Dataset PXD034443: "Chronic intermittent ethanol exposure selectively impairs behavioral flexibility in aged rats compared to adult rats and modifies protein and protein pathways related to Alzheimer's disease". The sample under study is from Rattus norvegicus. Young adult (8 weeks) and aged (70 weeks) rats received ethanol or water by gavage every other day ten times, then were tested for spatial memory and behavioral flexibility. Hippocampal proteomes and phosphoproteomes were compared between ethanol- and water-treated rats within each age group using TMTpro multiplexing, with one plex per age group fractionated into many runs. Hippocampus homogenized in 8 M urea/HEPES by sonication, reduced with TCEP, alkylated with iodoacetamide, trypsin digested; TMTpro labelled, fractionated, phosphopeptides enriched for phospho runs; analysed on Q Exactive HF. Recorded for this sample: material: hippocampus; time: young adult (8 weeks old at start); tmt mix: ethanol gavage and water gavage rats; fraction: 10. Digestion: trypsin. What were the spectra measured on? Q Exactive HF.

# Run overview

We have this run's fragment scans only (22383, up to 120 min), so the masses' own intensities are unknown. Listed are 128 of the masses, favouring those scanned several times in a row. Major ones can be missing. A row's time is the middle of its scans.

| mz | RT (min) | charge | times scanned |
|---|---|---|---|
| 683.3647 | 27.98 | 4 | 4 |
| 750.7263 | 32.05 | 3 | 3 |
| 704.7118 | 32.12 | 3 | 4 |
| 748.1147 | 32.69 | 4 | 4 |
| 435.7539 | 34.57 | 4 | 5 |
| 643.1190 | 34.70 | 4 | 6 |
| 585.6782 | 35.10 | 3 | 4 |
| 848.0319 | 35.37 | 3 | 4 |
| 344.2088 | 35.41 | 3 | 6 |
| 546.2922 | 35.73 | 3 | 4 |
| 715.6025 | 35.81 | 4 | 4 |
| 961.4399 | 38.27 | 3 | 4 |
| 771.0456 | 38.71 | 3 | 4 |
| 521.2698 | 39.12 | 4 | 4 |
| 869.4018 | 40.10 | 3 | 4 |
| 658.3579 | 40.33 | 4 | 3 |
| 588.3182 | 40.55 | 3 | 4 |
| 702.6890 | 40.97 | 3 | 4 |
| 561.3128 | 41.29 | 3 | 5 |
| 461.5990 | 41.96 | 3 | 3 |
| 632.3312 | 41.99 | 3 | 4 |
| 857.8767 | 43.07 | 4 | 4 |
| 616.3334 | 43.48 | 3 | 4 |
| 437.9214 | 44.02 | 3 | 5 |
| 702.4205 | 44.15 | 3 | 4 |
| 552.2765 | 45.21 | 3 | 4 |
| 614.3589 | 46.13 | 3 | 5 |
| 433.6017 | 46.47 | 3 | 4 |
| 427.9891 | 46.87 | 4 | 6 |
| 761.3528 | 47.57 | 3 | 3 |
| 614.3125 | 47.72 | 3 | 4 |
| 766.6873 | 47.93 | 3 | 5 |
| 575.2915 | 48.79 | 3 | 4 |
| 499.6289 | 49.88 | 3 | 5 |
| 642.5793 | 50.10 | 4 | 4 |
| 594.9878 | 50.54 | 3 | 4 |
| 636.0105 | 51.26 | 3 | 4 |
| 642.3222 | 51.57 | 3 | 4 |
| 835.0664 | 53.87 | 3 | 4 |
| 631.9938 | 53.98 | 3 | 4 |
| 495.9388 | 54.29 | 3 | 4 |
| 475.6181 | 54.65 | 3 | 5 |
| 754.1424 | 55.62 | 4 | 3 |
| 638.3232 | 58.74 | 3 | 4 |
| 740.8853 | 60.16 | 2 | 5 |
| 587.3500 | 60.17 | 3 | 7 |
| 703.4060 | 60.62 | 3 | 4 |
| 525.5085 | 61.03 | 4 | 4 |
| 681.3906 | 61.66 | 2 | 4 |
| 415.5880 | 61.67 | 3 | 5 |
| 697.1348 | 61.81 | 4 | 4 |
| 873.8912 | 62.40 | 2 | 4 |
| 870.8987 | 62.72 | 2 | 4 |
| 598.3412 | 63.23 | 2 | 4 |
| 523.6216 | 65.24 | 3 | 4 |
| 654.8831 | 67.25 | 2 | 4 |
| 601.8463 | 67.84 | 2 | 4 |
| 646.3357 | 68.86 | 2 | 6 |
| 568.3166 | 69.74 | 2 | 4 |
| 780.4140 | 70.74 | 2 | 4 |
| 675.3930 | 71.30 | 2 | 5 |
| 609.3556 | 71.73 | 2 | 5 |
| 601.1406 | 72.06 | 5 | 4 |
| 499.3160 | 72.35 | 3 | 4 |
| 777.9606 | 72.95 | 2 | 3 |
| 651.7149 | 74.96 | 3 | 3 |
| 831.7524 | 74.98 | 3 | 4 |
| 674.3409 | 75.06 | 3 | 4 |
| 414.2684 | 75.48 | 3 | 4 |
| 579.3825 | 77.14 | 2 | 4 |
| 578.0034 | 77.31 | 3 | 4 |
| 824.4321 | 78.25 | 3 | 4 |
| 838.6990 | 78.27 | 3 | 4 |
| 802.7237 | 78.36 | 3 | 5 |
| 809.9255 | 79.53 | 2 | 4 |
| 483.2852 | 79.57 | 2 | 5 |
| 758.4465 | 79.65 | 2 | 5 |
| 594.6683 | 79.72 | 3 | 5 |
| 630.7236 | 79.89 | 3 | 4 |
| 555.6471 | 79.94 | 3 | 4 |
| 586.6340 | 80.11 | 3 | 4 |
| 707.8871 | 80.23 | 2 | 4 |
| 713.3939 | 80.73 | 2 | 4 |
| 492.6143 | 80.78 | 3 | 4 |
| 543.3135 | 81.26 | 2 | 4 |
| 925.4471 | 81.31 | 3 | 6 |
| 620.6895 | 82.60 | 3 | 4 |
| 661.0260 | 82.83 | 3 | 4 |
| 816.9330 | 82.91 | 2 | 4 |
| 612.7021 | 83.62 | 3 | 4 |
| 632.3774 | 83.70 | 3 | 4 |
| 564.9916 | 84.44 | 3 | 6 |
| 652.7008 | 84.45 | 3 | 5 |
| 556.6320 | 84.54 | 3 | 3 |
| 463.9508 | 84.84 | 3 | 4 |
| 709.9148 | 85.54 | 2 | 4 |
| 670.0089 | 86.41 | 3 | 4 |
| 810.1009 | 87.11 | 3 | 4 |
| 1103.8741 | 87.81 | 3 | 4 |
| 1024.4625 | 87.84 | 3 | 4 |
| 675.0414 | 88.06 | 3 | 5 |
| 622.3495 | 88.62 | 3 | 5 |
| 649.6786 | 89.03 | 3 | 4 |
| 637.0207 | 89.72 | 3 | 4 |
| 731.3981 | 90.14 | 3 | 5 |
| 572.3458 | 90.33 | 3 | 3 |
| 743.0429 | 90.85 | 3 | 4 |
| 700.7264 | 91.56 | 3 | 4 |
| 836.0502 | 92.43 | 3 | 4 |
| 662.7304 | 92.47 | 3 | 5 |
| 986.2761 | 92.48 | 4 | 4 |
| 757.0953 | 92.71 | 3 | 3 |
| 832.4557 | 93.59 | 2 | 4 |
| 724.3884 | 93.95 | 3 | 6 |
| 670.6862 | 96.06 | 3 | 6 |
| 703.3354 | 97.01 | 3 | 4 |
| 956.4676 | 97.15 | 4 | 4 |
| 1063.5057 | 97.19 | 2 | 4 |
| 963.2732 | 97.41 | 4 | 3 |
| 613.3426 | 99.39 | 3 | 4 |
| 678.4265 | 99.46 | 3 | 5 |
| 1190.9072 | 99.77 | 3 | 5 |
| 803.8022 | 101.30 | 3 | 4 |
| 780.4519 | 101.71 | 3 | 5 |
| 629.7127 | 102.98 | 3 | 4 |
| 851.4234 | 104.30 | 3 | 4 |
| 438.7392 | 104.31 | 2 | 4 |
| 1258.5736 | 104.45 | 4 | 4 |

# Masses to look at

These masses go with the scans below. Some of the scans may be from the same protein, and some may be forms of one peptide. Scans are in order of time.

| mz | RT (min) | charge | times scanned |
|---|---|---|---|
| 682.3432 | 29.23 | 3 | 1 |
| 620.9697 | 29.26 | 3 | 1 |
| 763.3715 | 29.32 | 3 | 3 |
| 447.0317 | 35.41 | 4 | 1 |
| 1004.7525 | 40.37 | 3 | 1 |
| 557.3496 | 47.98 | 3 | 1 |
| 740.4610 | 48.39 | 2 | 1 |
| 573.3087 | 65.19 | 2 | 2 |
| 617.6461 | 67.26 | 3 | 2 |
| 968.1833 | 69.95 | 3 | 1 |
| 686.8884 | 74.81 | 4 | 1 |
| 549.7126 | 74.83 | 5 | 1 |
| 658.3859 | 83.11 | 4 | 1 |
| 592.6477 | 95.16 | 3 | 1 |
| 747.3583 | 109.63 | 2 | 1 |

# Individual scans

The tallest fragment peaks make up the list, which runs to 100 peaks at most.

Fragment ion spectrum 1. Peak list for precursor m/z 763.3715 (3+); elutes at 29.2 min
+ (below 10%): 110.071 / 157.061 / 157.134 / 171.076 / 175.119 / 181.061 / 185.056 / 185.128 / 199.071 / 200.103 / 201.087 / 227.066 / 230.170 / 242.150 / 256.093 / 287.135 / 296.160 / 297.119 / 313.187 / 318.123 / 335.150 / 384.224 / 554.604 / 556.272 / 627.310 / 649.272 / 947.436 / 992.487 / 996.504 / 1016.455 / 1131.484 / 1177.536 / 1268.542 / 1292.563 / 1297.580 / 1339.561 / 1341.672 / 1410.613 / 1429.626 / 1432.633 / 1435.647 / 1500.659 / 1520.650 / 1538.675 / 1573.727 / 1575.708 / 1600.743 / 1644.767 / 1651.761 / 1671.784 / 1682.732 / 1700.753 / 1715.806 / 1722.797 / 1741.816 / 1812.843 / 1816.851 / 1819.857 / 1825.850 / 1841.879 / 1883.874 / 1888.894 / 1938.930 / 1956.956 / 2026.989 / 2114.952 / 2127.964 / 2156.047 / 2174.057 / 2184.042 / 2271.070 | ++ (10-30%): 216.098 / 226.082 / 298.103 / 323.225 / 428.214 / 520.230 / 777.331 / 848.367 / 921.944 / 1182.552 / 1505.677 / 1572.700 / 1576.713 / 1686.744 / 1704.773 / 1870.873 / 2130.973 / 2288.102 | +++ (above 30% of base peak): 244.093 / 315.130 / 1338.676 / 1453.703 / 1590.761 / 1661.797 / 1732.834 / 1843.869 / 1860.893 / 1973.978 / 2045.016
Annotated peaks: 175.119 is y1 +R; 335.150 is y2 +C(cam); 520.230 is y4 +GQ; 649.272 is y5 +E; 777.331 is y6 +Q; 848.367 is y7 +A; 947.436 is y8 +V; 1341.672 is b10; 318.123 is y2-NH3; 1016.455 is y9-H2O; 1131.484 is y10-H2O; 1268.542 is y11-H2O; 1410.613 is y13-H2O; 1538.675 is y14-H2O; 1651.761 is y15-H2O; 1722.797 is y16-H2O; 2288.102 is parent; 110.071 is imm H
Candidate: (tmtpro)-NEAIQAAHDSVAQEGQC(cam)R (90%)

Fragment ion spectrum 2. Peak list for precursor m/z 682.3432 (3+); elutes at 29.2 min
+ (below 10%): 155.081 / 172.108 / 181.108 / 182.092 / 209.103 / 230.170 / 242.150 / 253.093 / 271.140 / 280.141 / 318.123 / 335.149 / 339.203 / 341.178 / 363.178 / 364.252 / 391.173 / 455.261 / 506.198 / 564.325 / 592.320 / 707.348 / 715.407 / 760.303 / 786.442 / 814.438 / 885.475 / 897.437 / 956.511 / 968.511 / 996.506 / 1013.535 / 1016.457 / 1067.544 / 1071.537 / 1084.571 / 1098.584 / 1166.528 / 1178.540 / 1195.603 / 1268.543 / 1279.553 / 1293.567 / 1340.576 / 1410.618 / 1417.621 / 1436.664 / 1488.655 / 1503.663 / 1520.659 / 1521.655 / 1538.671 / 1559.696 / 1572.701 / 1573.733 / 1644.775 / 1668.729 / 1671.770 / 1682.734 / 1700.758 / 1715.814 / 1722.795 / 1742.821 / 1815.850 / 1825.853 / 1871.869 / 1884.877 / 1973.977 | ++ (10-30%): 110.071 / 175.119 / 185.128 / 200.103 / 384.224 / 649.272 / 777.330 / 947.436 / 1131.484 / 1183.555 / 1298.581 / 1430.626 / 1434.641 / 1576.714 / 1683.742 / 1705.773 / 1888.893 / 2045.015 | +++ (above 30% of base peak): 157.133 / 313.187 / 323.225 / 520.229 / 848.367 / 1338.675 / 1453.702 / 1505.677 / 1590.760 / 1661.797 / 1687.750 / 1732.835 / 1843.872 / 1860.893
Relative to scan 1, the neutral mass is about 243.08 Da lighter. The peaks in common include that scan's y1, y2, y4, y5, y6, y7 and y8. Shifted by that mass: scan 1's b10 to 1098.584 (b8 here).
Annotated peaks: 175.119 is y1 +R; 335.149 is y2 +C(cam); 520.229 is y4 +GQ; 649.272 is y5 +E; 777.330 is y6 +Q; 848.367 is y7 +A; 947.436 is y8 +V; 1098.584 is b8; 318.123 is y2-NH3; 760.303 is y6-NH3; 1016.457 is y9-H2O; 1131.484 is y10-H2O; 1268.543 is y11-H2O; 1410.618 is y13-H2O; 1538.671 is y14-H2O; 2045.015 is parent; 110.071 is imm H
Candidate: (tmtpro)-AIQAAHDSVAQEGQC(cam)R (90%)

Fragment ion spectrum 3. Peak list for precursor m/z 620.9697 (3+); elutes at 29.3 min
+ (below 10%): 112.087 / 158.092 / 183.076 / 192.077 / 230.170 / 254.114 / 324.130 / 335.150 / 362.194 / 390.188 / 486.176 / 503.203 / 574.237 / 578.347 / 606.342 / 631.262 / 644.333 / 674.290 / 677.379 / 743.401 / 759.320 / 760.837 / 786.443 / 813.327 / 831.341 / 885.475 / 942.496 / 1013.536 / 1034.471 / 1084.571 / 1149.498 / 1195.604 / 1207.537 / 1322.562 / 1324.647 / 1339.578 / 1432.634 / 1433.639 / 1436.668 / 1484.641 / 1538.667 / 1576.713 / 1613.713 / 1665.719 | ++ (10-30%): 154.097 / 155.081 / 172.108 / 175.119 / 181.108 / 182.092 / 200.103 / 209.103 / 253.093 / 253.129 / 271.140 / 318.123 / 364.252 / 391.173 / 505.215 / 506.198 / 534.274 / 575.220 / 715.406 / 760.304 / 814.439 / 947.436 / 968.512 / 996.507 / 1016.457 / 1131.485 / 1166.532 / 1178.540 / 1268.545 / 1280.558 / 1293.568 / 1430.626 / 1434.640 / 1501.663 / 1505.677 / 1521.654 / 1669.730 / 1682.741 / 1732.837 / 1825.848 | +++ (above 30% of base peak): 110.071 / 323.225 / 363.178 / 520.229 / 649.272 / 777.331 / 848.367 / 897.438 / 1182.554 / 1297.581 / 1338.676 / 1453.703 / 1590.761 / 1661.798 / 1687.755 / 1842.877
Relative to scan 2, this peptide measures about 184.12 Da lighter. Recurring here: that scan's y1, y2, y4, y5, y6, y7 and y8.
Annotated peaks: 175.119 is y1 +R; 335.150 is y2 +C(cam); 520.229 is y4 +GQ; 649.272 is y5 +E; 777.331 is y6 +Q; 848.367 is y7 +A; 947.436 is y8 +V; 1034.471 is y9 +S; 1149.498 is y10 +D; 1013.536 is b7; 1084.571 is b8 +A; 158.092 is y1-NH3; 318.123 is y2-NH3; 503.203 is y4-NH3; 631.262 is y5-H2O; 759.320 is y6-H2O; 760.304 is y6-NH3; 831.341 is y7-NH3; 1016.457 is y9-H2O; 1131.485 is y10-H2O; 1268.545 is y11-H2O; 1339.578 is y12-H2O; 897.438 is b6-NH3; 996.507 is b7-NH3; 534.274 is b8-NH3++; 1195.604 is b9-NH3; 1324.647 is b10-NH3; 324.130 is internal AHD; 110.071 is imm H; 112.087 is imm R-NH3
Candidate: (tmtpro)-QAAHDSVAQEGQC(cam)R (99%)

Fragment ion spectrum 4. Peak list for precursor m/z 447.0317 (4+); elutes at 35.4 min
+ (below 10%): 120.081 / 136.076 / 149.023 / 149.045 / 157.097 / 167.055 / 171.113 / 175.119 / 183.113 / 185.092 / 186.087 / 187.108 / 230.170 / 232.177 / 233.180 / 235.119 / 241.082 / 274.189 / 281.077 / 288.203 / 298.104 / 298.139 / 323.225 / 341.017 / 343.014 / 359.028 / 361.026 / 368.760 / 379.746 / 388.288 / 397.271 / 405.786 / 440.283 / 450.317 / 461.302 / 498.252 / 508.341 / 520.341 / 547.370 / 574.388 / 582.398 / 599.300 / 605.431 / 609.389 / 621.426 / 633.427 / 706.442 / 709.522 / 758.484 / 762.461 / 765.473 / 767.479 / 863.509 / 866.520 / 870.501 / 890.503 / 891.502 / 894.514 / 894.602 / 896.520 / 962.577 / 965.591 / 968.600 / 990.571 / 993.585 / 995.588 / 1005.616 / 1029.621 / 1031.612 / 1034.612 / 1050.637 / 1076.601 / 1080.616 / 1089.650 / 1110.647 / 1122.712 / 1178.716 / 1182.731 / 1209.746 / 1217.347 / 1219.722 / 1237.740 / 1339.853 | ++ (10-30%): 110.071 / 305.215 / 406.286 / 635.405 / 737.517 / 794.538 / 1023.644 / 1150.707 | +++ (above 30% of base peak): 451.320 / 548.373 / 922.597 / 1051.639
Annotated peaks: 451.320 is y1 +K(tmtpro); 548.373 is y2 +P; 635.405 is y3 +S; 863.509 is y5 +EV; 737.517 is b1 +(tmtpro)-K(tmtpro); 794.538 is b2 +G; 922.597 is b3 +Q; 1051.639 is b4 +E; 1150.707 is b5 +V; 1237.740 is b6 +S; 1034.612 is b4-NH3; 1219.722 is b6-H2O; 709.522 is a1; 894.602 is a3; 1023.644 is a4; 1122.712 is a5; 1209.746 is a6; 157.097 is internal SP-CO; 185.092 is internal SP; 186.087 is internal GQ; 187.108 is internal VS; 305.215 is cleaved tag
Candidate: (tmtpro)-K(tmtpro)GQEVSPK(tmtpro) (99%)

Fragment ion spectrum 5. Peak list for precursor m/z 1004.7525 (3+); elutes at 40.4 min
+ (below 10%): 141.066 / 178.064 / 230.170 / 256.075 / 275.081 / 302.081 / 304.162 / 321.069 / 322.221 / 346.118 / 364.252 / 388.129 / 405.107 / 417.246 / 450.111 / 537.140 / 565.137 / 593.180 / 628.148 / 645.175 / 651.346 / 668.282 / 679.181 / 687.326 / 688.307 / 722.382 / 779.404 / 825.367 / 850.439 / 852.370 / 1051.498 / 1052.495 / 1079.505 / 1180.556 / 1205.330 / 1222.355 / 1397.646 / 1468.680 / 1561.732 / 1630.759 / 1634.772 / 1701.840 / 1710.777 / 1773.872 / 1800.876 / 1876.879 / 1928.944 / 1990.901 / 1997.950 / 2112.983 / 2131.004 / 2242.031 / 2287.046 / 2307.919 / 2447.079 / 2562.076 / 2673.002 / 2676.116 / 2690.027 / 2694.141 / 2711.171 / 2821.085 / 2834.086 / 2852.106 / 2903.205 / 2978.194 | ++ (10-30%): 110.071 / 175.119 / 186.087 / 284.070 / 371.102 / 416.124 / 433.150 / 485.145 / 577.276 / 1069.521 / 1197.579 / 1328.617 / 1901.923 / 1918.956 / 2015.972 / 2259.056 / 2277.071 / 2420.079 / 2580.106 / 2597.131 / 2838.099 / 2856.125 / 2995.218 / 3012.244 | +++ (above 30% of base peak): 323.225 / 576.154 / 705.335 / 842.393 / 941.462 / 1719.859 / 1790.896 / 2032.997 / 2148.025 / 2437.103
Annotated peaks: 175.119 is y1 +R; 304.162 is y2 +E; 417.246 is y3 +I; 577.276 is y4 +C(cam); 705.335 is y5 +Q; 842.393 is y6 +H; 941.462 is y7 +V; 1069.521 is y8 +Q; 1197.579 is y9 +Q; 1328.617 is y10 +M; 2307.919 is b17; 687.326 is y5-H2O; 688.307 is y5-NH3; 825.367 is y6-NH3; 1052.495 is y8-NH3; 1180.556 is y9-NH3; 1397.646 is y11-H2O; 1468.680 is y12-H2O; 1710.777 is y14-H2O; 2821.085 is b21-NH3; 3012.244 is parent; 405.107 is internal C(cam)ED; 416.124 is internal SAN(-nh3)C(cam); 450.111 is internal C(cam)C(cam)E; 565.137 is internal C(cam)C(cam)ED; 110.071 is imm H
Candidate: (tmtpro)-C(cam)SAN(-nh3)C(cam)C(cam)EDNQASMQQVHQC(cam)IER (20%); or (tmtpro)-C(cam)SANC(cam)C(cam)EDN(-nh3)QASMQQVHQC(cam)IER (15%); or (tmtpro)-C(cam)SANC(cam)C(cam)EDNQ(-nh3)ASMQQVHQC(cam)IER (5%)
Too few site-determining ions to place the modification firmly.

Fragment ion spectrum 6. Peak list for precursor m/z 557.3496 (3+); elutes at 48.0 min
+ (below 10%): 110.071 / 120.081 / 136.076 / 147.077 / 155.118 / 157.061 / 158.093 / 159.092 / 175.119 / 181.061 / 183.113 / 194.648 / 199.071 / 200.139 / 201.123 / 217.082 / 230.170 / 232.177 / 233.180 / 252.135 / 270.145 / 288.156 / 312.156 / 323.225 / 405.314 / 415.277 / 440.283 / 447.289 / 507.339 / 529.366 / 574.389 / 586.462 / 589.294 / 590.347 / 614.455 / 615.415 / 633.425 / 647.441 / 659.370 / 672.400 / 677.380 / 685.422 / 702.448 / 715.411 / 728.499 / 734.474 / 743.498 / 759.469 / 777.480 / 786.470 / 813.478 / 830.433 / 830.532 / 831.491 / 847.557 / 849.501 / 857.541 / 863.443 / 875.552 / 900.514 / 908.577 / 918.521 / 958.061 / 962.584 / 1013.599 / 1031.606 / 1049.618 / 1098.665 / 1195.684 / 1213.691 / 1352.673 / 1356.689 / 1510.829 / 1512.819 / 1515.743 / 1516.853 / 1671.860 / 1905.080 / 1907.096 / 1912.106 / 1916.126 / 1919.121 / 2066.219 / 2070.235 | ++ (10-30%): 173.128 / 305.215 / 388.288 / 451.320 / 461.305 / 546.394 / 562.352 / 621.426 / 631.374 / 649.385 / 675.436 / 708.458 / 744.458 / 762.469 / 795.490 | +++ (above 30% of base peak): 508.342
Annotated peaks: 451.320 is y1 +K(tmtpro); 508.342 is y2 +G; 621.426 is y3 +I; 708.458 is y4 +S; 795.490 is y5 +S; 908.577 is y6 +L; 546.394 is b2 +IK(tmtpro); 675.436 is b3 +E; 762.469 is b4 +S; 875.552 is b5 +L; 962.584 is b6 +S; 1049.618 is b7 +S; 777.480 is y5-H2O; 529.366 is b2-NH3; 744.458 is b4-H2O; 857.541 is b5-H2O; 1031.606 is b7-H2O; 647.441 is a3; 734.474 is a4; 847.557 is a5; 173.128 is internal SL-CO; 183.113 is internal SL-H2O; 199.071 is internal ES-H2O; 201.123 is internal SL; 217.082 is internal ES; 270.145 is internal SLS-H2O; 288.156 is internal SLS; 562.352 is internal K(tmtpro)E; 631.374 is internal K(tmtpro)ES-H2O; 649.385 is internal K(tmtpro)ES; 305.215 is cleaved tag
Candidate: IK(tmtpro)ESLSSIGK(tmtpro) (99%)

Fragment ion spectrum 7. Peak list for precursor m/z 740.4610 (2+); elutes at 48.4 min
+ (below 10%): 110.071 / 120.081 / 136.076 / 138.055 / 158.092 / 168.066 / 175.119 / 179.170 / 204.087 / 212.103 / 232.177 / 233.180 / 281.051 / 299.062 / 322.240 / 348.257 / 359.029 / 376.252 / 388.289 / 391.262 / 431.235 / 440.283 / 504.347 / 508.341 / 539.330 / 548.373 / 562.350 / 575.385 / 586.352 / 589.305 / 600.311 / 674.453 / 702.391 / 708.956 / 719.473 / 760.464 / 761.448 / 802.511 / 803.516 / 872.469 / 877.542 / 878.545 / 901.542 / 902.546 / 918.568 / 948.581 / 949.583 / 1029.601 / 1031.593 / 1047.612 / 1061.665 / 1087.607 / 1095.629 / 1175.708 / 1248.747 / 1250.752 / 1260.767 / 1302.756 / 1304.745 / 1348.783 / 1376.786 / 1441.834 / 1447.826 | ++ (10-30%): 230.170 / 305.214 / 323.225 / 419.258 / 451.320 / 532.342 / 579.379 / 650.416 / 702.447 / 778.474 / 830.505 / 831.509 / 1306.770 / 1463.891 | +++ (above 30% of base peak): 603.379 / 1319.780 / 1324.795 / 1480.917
Annotated peaks: 451.320 is y1 +K(tmtpro); 579.379 is y2 +Q; 650.416 is y3 +A; 778.474 is y4 +Q; 877.542 is y5 +V; 948.581 is y6 +A; 1061.665 is y7 +L; 419.258 is b1 +(tmtpro)-N; 532.342 is b2 +L; 603.379 is b3 +A; 702.447 is b4 +V; 830.505 is b5 +Q; 901.542 is b6 +A; 1029.601 is b7 +Q; 562.350 is y2-NH3; 760.464 is y4-H2O; 761.448 is y4-NH3; 586.352 is b3-NH3; 391.262 is a1; 504.347 is a2; 575.385 is a3; 674.453 is a4; 802.511 is a5; 305.214 is cleaved tag
Candidate: (tmtpro)-NLAVQAQK(tmtpro) (99%)

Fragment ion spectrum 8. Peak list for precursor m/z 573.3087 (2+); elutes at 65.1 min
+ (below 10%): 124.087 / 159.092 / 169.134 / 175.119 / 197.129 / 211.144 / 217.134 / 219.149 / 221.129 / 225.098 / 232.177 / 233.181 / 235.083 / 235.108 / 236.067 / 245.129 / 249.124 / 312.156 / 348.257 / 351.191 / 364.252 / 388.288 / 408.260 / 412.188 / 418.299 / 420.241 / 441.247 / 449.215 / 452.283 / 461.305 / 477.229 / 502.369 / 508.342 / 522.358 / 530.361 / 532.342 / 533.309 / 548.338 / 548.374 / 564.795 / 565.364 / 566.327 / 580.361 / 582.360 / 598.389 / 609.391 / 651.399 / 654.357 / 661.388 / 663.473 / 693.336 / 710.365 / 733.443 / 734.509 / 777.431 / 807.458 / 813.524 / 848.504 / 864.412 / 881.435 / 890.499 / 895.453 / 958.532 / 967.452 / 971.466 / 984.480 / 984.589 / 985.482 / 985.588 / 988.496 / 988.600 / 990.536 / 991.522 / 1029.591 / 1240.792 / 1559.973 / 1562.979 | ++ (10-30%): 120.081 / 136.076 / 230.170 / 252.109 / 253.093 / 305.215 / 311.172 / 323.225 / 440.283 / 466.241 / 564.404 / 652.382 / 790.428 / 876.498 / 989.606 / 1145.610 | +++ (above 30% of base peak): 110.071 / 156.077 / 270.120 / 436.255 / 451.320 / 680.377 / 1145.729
Annotated peaks: 156.077 is y1 +H; 270.120 is y2 +N; 466.241 is y4 +PV; 710.365 is y6 +PF; 436.255 is b1 +(tmtpro)-M; 533.309 is b2 +P; 680.377 is b3 +F; 777.431 is b4 +P; 876.498 is b5 +V; 990.536 is b6 +N; 252.109 is y2-H2O; 253.093 is y2-NH3; 449.215 is y4-NH3; 693.336 is y6-NH3; 408.260 is a1; 652.382 is a3; 848.504 is a5; 564.795 is parent-NH3++; 1145.610 is parent; 169.134 is internal PV-CO; 197.129 is internal PV; 217.134 is internal PF-CO; 245.129 is internal PF; 311.172 is internal PVN; 441.247 is internal PFPV; 110.071 is imm H; 120.081 is imm F; 305.215 is cleaved tag
Candidate: (tmtpro)-MPFPVNH (98%)

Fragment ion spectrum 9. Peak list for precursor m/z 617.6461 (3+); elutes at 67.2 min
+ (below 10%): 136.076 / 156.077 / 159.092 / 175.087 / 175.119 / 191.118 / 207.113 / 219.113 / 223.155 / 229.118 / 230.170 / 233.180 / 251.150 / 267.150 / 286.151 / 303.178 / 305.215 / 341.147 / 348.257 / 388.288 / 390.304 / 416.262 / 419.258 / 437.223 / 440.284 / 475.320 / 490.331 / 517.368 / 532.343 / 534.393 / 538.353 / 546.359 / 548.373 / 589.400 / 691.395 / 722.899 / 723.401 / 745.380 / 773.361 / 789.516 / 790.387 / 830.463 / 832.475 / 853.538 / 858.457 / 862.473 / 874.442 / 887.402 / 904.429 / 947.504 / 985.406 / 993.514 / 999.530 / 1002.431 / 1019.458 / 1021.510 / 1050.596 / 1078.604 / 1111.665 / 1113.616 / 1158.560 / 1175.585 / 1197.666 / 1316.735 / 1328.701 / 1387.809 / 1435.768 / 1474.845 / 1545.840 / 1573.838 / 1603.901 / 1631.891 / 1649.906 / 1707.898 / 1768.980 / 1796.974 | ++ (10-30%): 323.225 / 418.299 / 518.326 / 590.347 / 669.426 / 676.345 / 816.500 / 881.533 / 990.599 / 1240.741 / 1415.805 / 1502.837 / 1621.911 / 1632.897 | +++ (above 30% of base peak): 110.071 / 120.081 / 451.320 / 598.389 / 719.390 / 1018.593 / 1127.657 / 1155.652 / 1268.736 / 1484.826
Annotated peaks: 175.119 is y1 +R; 303.178 is y2 +Q; 416.262 is y3 +L; 676.345 is y5 +ME; 790.387 is y6 +N; 904.429 is y7 +N; 1019.458 is y8 +D; 418.299 is b1 +(tmtpro)-I; 475.320 is b2 +G; 590.347 is b3 +D; 719.390 is b4 +E; 832.475 is b5 +L; 947.504 is b6 +D; 1175.585 is b8 +NN; 286.151 is y2-NH3; 773.361 is y6-NH3; 887.402 is y7-NH3; 1002.431 is y8-NH3; 1158.560 is b8-NH3; 390.304 is a1; 691.395 is a4; 305.215 is cleaved tag
Candidate: (tmtpro)-IGDELDNNMELQR (90%)

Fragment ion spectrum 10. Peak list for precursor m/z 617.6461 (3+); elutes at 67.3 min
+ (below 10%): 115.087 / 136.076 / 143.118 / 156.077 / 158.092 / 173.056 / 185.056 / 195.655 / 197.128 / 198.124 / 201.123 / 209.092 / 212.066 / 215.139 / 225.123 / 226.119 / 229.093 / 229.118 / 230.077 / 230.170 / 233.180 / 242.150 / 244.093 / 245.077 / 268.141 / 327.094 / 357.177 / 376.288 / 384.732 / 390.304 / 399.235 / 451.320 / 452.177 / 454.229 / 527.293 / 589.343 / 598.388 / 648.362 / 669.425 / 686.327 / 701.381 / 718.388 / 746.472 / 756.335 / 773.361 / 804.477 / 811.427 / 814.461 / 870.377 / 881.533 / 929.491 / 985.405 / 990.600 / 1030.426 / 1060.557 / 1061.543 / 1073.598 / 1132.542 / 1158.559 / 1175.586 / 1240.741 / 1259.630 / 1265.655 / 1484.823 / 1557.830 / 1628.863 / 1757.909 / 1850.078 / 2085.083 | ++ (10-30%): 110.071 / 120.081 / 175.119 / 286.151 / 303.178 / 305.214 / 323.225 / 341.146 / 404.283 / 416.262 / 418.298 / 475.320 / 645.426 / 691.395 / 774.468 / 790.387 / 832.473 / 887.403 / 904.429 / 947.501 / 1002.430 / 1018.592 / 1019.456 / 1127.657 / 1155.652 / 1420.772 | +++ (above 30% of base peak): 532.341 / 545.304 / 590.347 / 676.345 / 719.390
Same precursor as scan 9 and at about the same time. Recurring here: that scan's b8, y1, y2, y3, y5, y6, y7 and y8.
Annotated peaks: 175.119 is y1 +R; 303.178 is y2 +Q; 416.262 is y3 +L; 545.304 is y4 +E; 676.345 is y5 +M; 790.387 is y6 +N; 904.429 is y7 +N; 1019.456 is y8 +D; 1132.542 is y9 +L; 418.298 is b1 +(tmtpro)-I; 475.320 is b2 +G; 590.347 is b3 +D; 719.390 is b4 +E; 832.473 is b5 +L; 947.501 is b6 +D; 1061.543 is b7 +N; 1175.586 is b8 +N; 158.092 is y1-NH3; 286.151 is y2-NH3; 399.235 is y3-NH3; 527.293 is y4-H2O; 773.361 is y6-NH3; 887.403 is y7-NH3; 1002.430 is y8-NH3; 701.381 is b4-H2O; 814.461 is b5-H2O; 929.491 is b6-H2O; 1158.559 is b8-NH3; 390.304 is a1; 691.395 is a4; 804.477 is a5; 173.056 is internal GD; 201.123 is internal LD-CO; 229.093 is internal NN; 229.118 is internal LD; 230.077 is internal DN; 242.150 is internal LQ; 245.077 is internal DE; 305.214 is cleaved tag
Candidate: (tmtpro)-IGDELDNNMELQR (99%)

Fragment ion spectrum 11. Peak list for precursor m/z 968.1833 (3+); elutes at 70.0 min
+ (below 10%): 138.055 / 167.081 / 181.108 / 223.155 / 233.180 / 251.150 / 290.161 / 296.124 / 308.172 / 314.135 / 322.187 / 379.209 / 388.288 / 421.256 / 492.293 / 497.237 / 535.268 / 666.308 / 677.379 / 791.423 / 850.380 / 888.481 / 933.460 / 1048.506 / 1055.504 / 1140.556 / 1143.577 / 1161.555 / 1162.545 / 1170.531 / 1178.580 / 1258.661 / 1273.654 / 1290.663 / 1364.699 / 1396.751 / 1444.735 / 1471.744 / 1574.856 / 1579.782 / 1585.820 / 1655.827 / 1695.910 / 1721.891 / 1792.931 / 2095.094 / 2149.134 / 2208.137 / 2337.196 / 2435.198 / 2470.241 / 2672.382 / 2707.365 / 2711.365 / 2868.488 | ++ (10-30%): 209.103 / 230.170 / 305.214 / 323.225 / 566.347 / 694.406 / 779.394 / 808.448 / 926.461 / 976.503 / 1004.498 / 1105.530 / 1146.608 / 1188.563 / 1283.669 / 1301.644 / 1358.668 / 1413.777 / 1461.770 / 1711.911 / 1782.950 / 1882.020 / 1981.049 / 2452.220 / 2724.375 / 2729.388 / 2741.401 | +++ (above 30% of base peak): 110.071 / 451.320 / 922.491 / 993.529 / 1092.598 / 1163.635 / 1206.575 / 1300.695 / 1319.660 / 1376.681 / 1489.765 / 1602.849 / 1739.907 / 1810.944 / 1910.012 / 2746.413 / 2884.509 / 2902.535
Annotated peaks: 451.320 is y1 +K(tmtpro); 566.347 is y2 +D; 694.406 is y3 +Q; 808.448 is y4 +N; 922.491 is y5 +N; 993.529 is y6 +A; 1092.598 is y7 +V; 1163.635 is y8 +A; 1300.695 is y9 +H; 1413.777 is y10 +I; 888.481 is b6; 1048.506 is b7 +C(cam); 1105.530 is b8 +G; 1206.575 is b9 +T; 1319.660 is b10 +I; 1376.681 is b11 +G; 1489.765 is b12 +L; 1602.849 is b13 +I; 1739.907 is b14 +H; 1810.944 is b15 +A; 1910.012 is b16 +V; 1981.049 is b17 +A; 2095.094 is b18 +N; 2337.196 is b20 +NQ; 2452.220 is b21 +D; 677.379 is y3-NH3; 791.423 is y4-NH3; 976.503 is y6-NH3; 1146.608 is y8-NH3; 1283.669 is y9-NH3; 1396.751 is y10-NH3; 1188.563 is b9-H2O; 1301.644 is b10-H2O; 1358.668 is b11-H2O; 1471.744 is b12-H2O; 1585.820 is b13-NH3; 1721.891 is b14-H2O; 1792.931 is b15-H2O; 2435.198 is b21-NH3; 1178.580 is a9; 1461.770 is a12; 1574.856 is a13; 1711.911 is a14; 1782.950 is a15; 1882.020 is a16; 2902.535 is parent; 181.108 is internal HA-CO; 209.103 is internal HA; 223.155 is internal IH-CO; 251.150 is internal IH; 308.172 is internal HAV; 322.187 is internal IHA; 379.209 is internal HAVA; 421.256 is internal GLIH; 110.071 is imm H; 305.214 is cleaved tag
Candidate: (tmtpro)-QTIGN(-nh3)SC(cam)GTIGLIHAVANNQDK(tmtpro) (45%); or (tmtpro)-Q(-nh3)TIGNSC(cam)GTIGLIHAVANNQDK(tmtpro) (25%)
Too few site-determining ions to place the modification firmly.

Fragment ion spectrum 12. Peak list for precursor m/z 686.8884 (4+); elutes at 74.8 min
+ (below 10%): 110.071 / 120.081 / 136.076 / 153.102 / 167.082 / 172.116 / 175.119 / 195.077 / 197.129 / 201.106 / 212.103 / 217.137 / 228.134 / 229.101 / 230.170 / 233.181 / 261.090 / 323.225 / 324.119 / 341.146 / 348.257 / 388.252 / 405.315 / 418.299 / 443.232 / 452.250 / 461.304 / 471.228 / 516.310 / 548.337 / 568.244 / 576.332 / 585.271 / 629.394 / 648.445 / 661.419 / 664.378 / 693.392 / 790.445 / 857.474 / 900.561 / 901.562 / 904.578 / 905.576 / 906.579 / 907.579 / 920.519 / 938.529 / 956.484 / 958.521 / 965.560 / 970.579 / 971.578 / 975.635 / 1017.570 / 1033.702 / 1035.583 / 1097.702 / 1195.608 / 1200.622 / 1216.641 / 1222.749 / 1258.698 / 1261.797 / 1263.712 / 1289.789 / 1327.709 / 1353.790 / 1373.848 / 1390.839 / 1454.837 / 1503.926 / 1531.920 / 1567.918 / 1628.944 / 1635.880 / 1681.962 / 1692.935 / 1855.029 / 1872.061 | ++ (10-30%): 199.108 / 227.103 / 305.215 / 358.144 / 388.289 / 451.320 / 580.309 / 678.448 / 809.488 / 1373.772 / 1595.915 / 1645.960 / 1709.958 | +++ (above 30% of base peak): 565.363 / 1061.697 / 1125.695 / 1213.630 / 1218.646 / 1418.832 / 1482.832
Annotated peaks: 451.320 is y1 +K(tmtpro); 565.363 is y2 +N; 678.448 is y3 +L; 809.488 is y4 +M; 938.529 is y5 +E; 1035.583 is y6 +P; 452.250 is b1 +(tmtpro)-M(ox); 580.309 is b2 +Q; 693.392 is b3 +L; 1125.695 is b4 +K(tmtpro); 1222.749 is b5 +P; 1353.790 is b6 +M; 1482.832 is b7 +E; 1595.915 is b8 +I; 1709.958 is b9 +N; 548.337 is y2-NH3; 661.419 is y3-NH3; 920.519 is y5-H2O; 1017.570 is y6-H2O; 516.310 is b2-CH4SO; 629.394 is b3-CH4SO; 1061.697 is b4-CH4SO; 1289.789 is b6-CH4SO; 1418.832 is b7-CH4SO; 1531.920 is b8-CH4SO; 1645.960 is b9-CH4SO; 1692.935 is b9-NH3; 1872.061 is b11-CH4SO; 1097.702 is a4; 1454.837 is a7; 1567.918 is a8; 1681.962 is a9; 341.146 is internal NPE; 358.144 is internal PME; 471.228 is internal PMEI; 585.271 is internal PMEIN; 790.445 is internal K(tmtpro)PME; 305.215 is cleaved tag
Candidate: (tmtpro)-M(ox)QLK(tmtpro)PMEINPEMLNK(tmtpro) (99%)

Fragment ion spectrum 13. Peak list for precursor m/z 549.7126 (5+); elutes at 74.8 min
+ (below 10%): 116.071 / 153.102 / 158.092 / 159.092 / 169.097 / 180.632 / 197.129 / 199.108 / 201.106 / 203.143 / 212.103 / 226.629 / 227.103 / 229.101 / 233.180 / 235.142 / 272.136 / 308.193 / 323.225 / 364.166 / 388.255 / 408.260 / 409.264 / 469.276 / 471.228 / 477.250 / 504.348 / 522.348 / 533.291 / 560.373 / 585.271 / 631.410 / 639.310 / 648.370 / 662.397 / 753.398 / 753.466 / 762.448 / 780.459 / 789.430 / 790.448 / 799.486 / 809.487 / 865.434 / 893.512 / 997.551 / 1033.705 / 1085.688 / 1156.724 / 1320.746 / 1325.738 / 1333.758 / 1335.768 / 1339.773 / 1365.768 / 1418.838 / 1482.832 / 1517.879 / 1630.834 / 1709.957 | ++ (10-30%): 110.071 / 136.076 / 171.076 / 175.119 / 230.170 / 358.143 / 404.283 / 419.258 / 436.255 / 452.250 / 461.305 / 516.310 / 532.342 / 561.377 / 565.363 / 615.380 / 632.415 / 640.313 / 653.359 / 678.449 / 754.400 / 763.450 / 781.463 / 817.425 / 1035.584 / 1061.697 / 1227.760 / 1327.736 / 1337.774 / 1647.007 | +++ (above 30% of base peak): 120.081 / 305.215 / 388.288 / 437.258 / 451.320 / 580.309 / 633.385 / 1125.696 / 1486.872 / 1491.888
The same neutral mass as scan 12, in a different charge state and at about the same time. Recurring here: scan 12's b4, b7, b9, y1, y2, y3, y4 and y6.
Annotated peaks: 451.320 is y1 +K(tmtpro); 565.363 is y2 +N; 678.449 is y3 +L; 809.487 is y4 +M; 1035.584 is y6 +PE; 452.250 is b1 +(tmtpro)-M(ox); 580.309 is b2 +Q; 1125.696 is b4 +LK(tmtpro); 1482.832 is b7 +PME; 1709.957 is b9 +IN; 516.310 is b2-CH4SO; 1061.697 is b4-CH4SO; 1335.768 is b6-H2O; 1418.838 is b7-CH4SO; 305.215 is cleaved tag
Candidate: (tmtpro)-M(ox)QLK(tmtpro)PMEINPEMLNK(tmtpro) (99%)

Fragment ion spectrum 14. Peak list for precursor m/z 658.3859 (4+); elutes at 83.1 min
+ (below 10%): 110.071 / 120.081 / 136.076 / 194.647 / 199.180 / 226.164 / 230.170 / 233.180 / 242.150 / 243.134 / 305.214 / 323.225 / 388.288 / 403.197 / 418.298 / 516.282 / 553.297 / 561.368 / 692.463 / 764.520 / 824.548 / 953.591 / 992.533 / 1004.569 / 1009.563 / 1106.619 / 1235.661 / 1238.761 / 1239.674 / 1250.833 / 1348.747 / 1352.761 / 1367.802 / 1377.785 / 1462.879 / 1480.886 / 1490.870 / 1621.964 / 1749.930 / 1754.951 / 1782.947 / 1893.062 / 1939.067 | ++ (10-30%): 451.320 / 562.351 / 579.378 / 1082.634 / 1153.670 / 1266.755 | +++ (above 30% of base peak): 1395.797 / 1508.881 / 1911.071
Annotated peaks: 451.320 is y1 +K(tmtpro); 226.164 is y1++; 579.378 is y2 +Q; 692.463 is y3 +I; 1009.563 is y6 +N(-nh3)GY; 824.548 is b2 +(tmtpro)-SK(tmtpro); 953.591 is b3 +E; 1082.634 is b4 +E; 1153.670 is b5 +A; 1266.755 is b6 +L; 1395.797 is b7 +E; 1508.881 is b8 +L; 1621.964 is b9 +I; 1939.067 is b12 +N(-nh3)GY; 561.368 is y2-H2O; 562.351 is y2-NH3; 992.533 is y6-NH3; 1377.785 is b7-H2O; 1490.870 is b8-H2O; 1238.761 is a6; 1367.802 is a7; 1480.886 is a8; 1911.071 is a12; 242.150 is internal IQ; 243.134 is internal LE; 136.076 is imm Y; 305.214 is cleaved tag
Candidate: (tmtpro)-SK(tmtpro)EEALELIN(-nh3)GYIQK(tmtpro) (70%)

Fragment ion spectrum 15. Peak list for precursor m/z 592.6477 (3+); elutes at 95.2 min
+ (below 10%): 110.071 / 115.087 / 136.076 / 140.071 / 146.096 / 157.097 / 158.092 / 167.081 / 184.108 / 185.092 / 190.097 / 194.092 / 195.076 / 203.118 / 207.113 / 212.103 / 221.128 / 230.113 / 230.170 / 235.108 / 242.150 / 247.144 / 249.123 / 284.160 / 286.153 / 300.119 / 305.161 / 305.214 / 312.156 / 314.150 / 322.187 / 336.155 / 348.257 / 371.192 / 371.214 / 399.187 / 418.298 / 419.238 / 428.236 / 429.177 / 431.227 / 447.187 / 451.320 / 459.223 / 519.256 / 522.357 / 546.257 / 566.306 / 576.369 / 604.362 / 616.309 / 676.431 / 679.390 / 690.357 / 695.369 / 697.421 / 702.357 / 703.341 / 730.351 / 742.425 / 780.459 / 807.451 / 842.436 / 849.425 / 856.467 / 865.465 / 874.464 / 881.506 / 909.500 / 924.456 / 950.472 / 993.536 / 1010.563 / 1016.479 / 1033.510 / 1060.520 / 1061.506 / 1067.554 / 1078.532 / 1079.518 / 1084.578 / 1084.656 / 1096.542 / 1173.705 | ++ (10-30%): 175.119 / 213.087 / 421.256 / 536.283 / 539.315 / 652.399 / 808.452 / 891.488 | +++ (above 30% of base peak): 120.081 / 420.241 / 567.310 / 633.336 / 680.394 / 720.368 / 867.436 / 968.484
Annotated peaks: 175.119 is y1 +R; 322.187 is y2 +F; 421.256 is y3 +V; 536.283 is y4 +D; 633.336 is y5 +P; 720.368 is y6 +S; 867.436 is y7 +F; 968.484 is y8 +T; 1096.542 is y9 +Q; 420.241 is b1 +(tmtpro)-D; 567.310 is b2 +F; 680.394 is b3 +L; 808.452 is b4 +Q; 909.500 is b5 +T; 158.092 is y1-NH3; 305.161 is y2-NH3; 519.256 is y4-NH3; 616.309 is y5-NH3; 702.357 is y6-H2O; 703.341 is y6-NH3; 849.425 is y7-H2O; 950.472 is y8-H2O; 1078.532 is y9-H2O; 1079.518 is y9-NH3; 891.488 is b5-H2O; 539.315 is a2; 652.399 is a3; 780.459 is a4; 881.506 is a5; 157.097 is internal SP-CO; 167.081 is internal SP-H2O; 185.092 is internal SP; 207.113 is internal FS-CO; 212.103 is internal QT-H2O; 213.087 is internal PD; 221.128 is internal TF-CO; 230.113 is internal QT; 235.108 is internal FS; 242.150 is internal LQ; 247.144 is internal VF; 249.123 is internal TF; 300.119 is internal SPD; 312.156 is internal PDV; 336.155 is internal TFS; 399.187 is internal SPDV; 447.187 is internal FSPD; 459.223 is internal PDVF; 120.081 is imm F; 305.214 is cleaved tag
Candidate: (tmtpro)-DFLQTFSPDVFR (99%)

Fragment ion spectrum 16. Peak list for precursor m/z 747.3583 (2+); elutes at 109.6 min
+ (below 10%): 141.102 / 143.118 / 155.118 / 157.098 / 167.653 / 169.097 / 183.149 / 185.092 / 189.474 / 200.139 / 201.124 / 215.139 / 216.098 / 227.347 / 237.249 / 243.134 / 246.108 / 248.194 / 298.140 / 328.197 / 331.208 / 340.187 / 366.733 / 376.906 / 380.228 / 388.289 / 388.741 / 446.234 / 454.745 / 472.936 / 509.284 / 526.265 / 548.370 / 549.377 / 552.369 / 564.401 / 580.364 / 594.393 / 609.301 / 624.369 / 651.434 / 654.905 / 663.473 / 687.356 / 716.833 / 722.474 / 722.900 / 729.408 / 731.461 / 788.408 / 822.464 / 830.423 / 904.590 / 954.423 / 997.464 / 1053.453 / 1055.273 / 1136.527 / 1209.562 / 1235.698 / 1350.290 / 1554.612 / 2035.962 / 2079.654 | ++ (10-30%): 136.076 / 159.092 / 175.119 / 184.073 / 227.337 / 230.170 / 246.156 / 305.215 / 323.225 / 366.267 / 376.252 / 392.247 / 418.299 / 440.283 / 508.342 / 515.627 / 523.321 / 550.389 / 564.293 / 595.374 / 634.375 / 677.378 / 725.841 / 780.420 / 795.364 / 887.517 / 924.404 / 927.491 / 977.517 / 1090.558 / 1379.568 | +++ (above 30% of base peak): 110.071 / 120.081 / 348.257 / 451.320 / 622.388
Annotated peaks: no ion series assigned
Candidate: no confident match

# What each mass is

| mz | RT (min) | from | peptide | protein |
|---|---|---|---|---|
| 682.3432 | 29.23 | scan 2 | (tmtpro)-AIQAAHDSVAQEGQC(cam)R | Uchl1 |
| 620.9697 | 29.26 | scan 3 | (tmtpro)-QAAHDSVAQEGQC(cam)R | Uchl1 |
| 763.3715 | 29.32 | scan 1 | (tmtpro)-NEAIQAAHDSVAQEGQC(cam)R | Uchl1 |
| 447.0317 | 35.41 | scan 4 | (tmtpro)-K(tmtpro)GQEVSPK(tmtpro) | Uchl1 |
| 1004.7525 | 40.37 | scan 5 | (tmtpro)-C(cam)SAN(-nh3)C(cam)C(cam)EDNQASMQQVHQC(cam)IER (only a guess) | Fam136a, if the peptide is right |
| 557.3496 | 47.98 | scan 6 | IK(tmtpro)ESLSSIGK(tmtpro) | Fam136a |
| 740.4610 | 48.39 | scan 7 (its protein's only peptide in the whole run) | (tmtpro)-NLAVQAQK(tmtpro) | Tnfaip8 (rests on one peptide) |
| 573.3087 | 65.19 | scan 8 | (tmtpro)-MPFPVNH | Uchl1 |
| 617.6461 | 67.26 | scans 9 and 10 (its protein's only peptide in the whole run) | (tmtpro)-IGDELDNNMELQR | Apoptosis regulator BAX (A6JB36) (rests on one peptide) |
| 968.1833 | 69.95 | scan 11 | (tmtpro)-QTIGN(-nh3)SC(cam)GTIGLIHAVANNQDK(tmtpro) (only a guess) | Uchl1, if the peptide is right |
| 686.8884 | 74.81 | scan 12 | (tmtpro)-M(ox)QLK(tmtpro)PMEINPEMLNK(tmtpro) | Uchl1 |
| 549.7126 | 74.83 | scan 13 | (tmtpro)-M(ox)QLK(tmtpro)PMEINPEMLNK(tmtpro) | Uchl1 |
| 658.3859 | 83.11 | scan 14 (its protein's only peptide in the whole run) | (tmtpro)-SK(tmtpro)EEALELIN(-nh3)GYIQK(tmtpro) (uncertain) | Pin1, if the peptide is right (rests on one peptide) |
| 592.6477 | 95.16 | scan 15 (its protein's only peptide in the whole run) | (tmtpro)-DFLQTFSPDVFR | Cars2 (rests on one peptide) |
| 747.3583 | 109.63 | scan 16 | unassigned | - |

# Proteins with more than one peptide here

- Scans 1, 2, 3, 4, 8, 12 and 13: 6 peptides of Ubiquitin carboxyl-terminal hydrolase isozyme L1 (Uchl1, Q00981). These scans cover residues 1-15, 71-78, 136-153 and 179-185 of its 223 residues. Scan 11 may belong here too.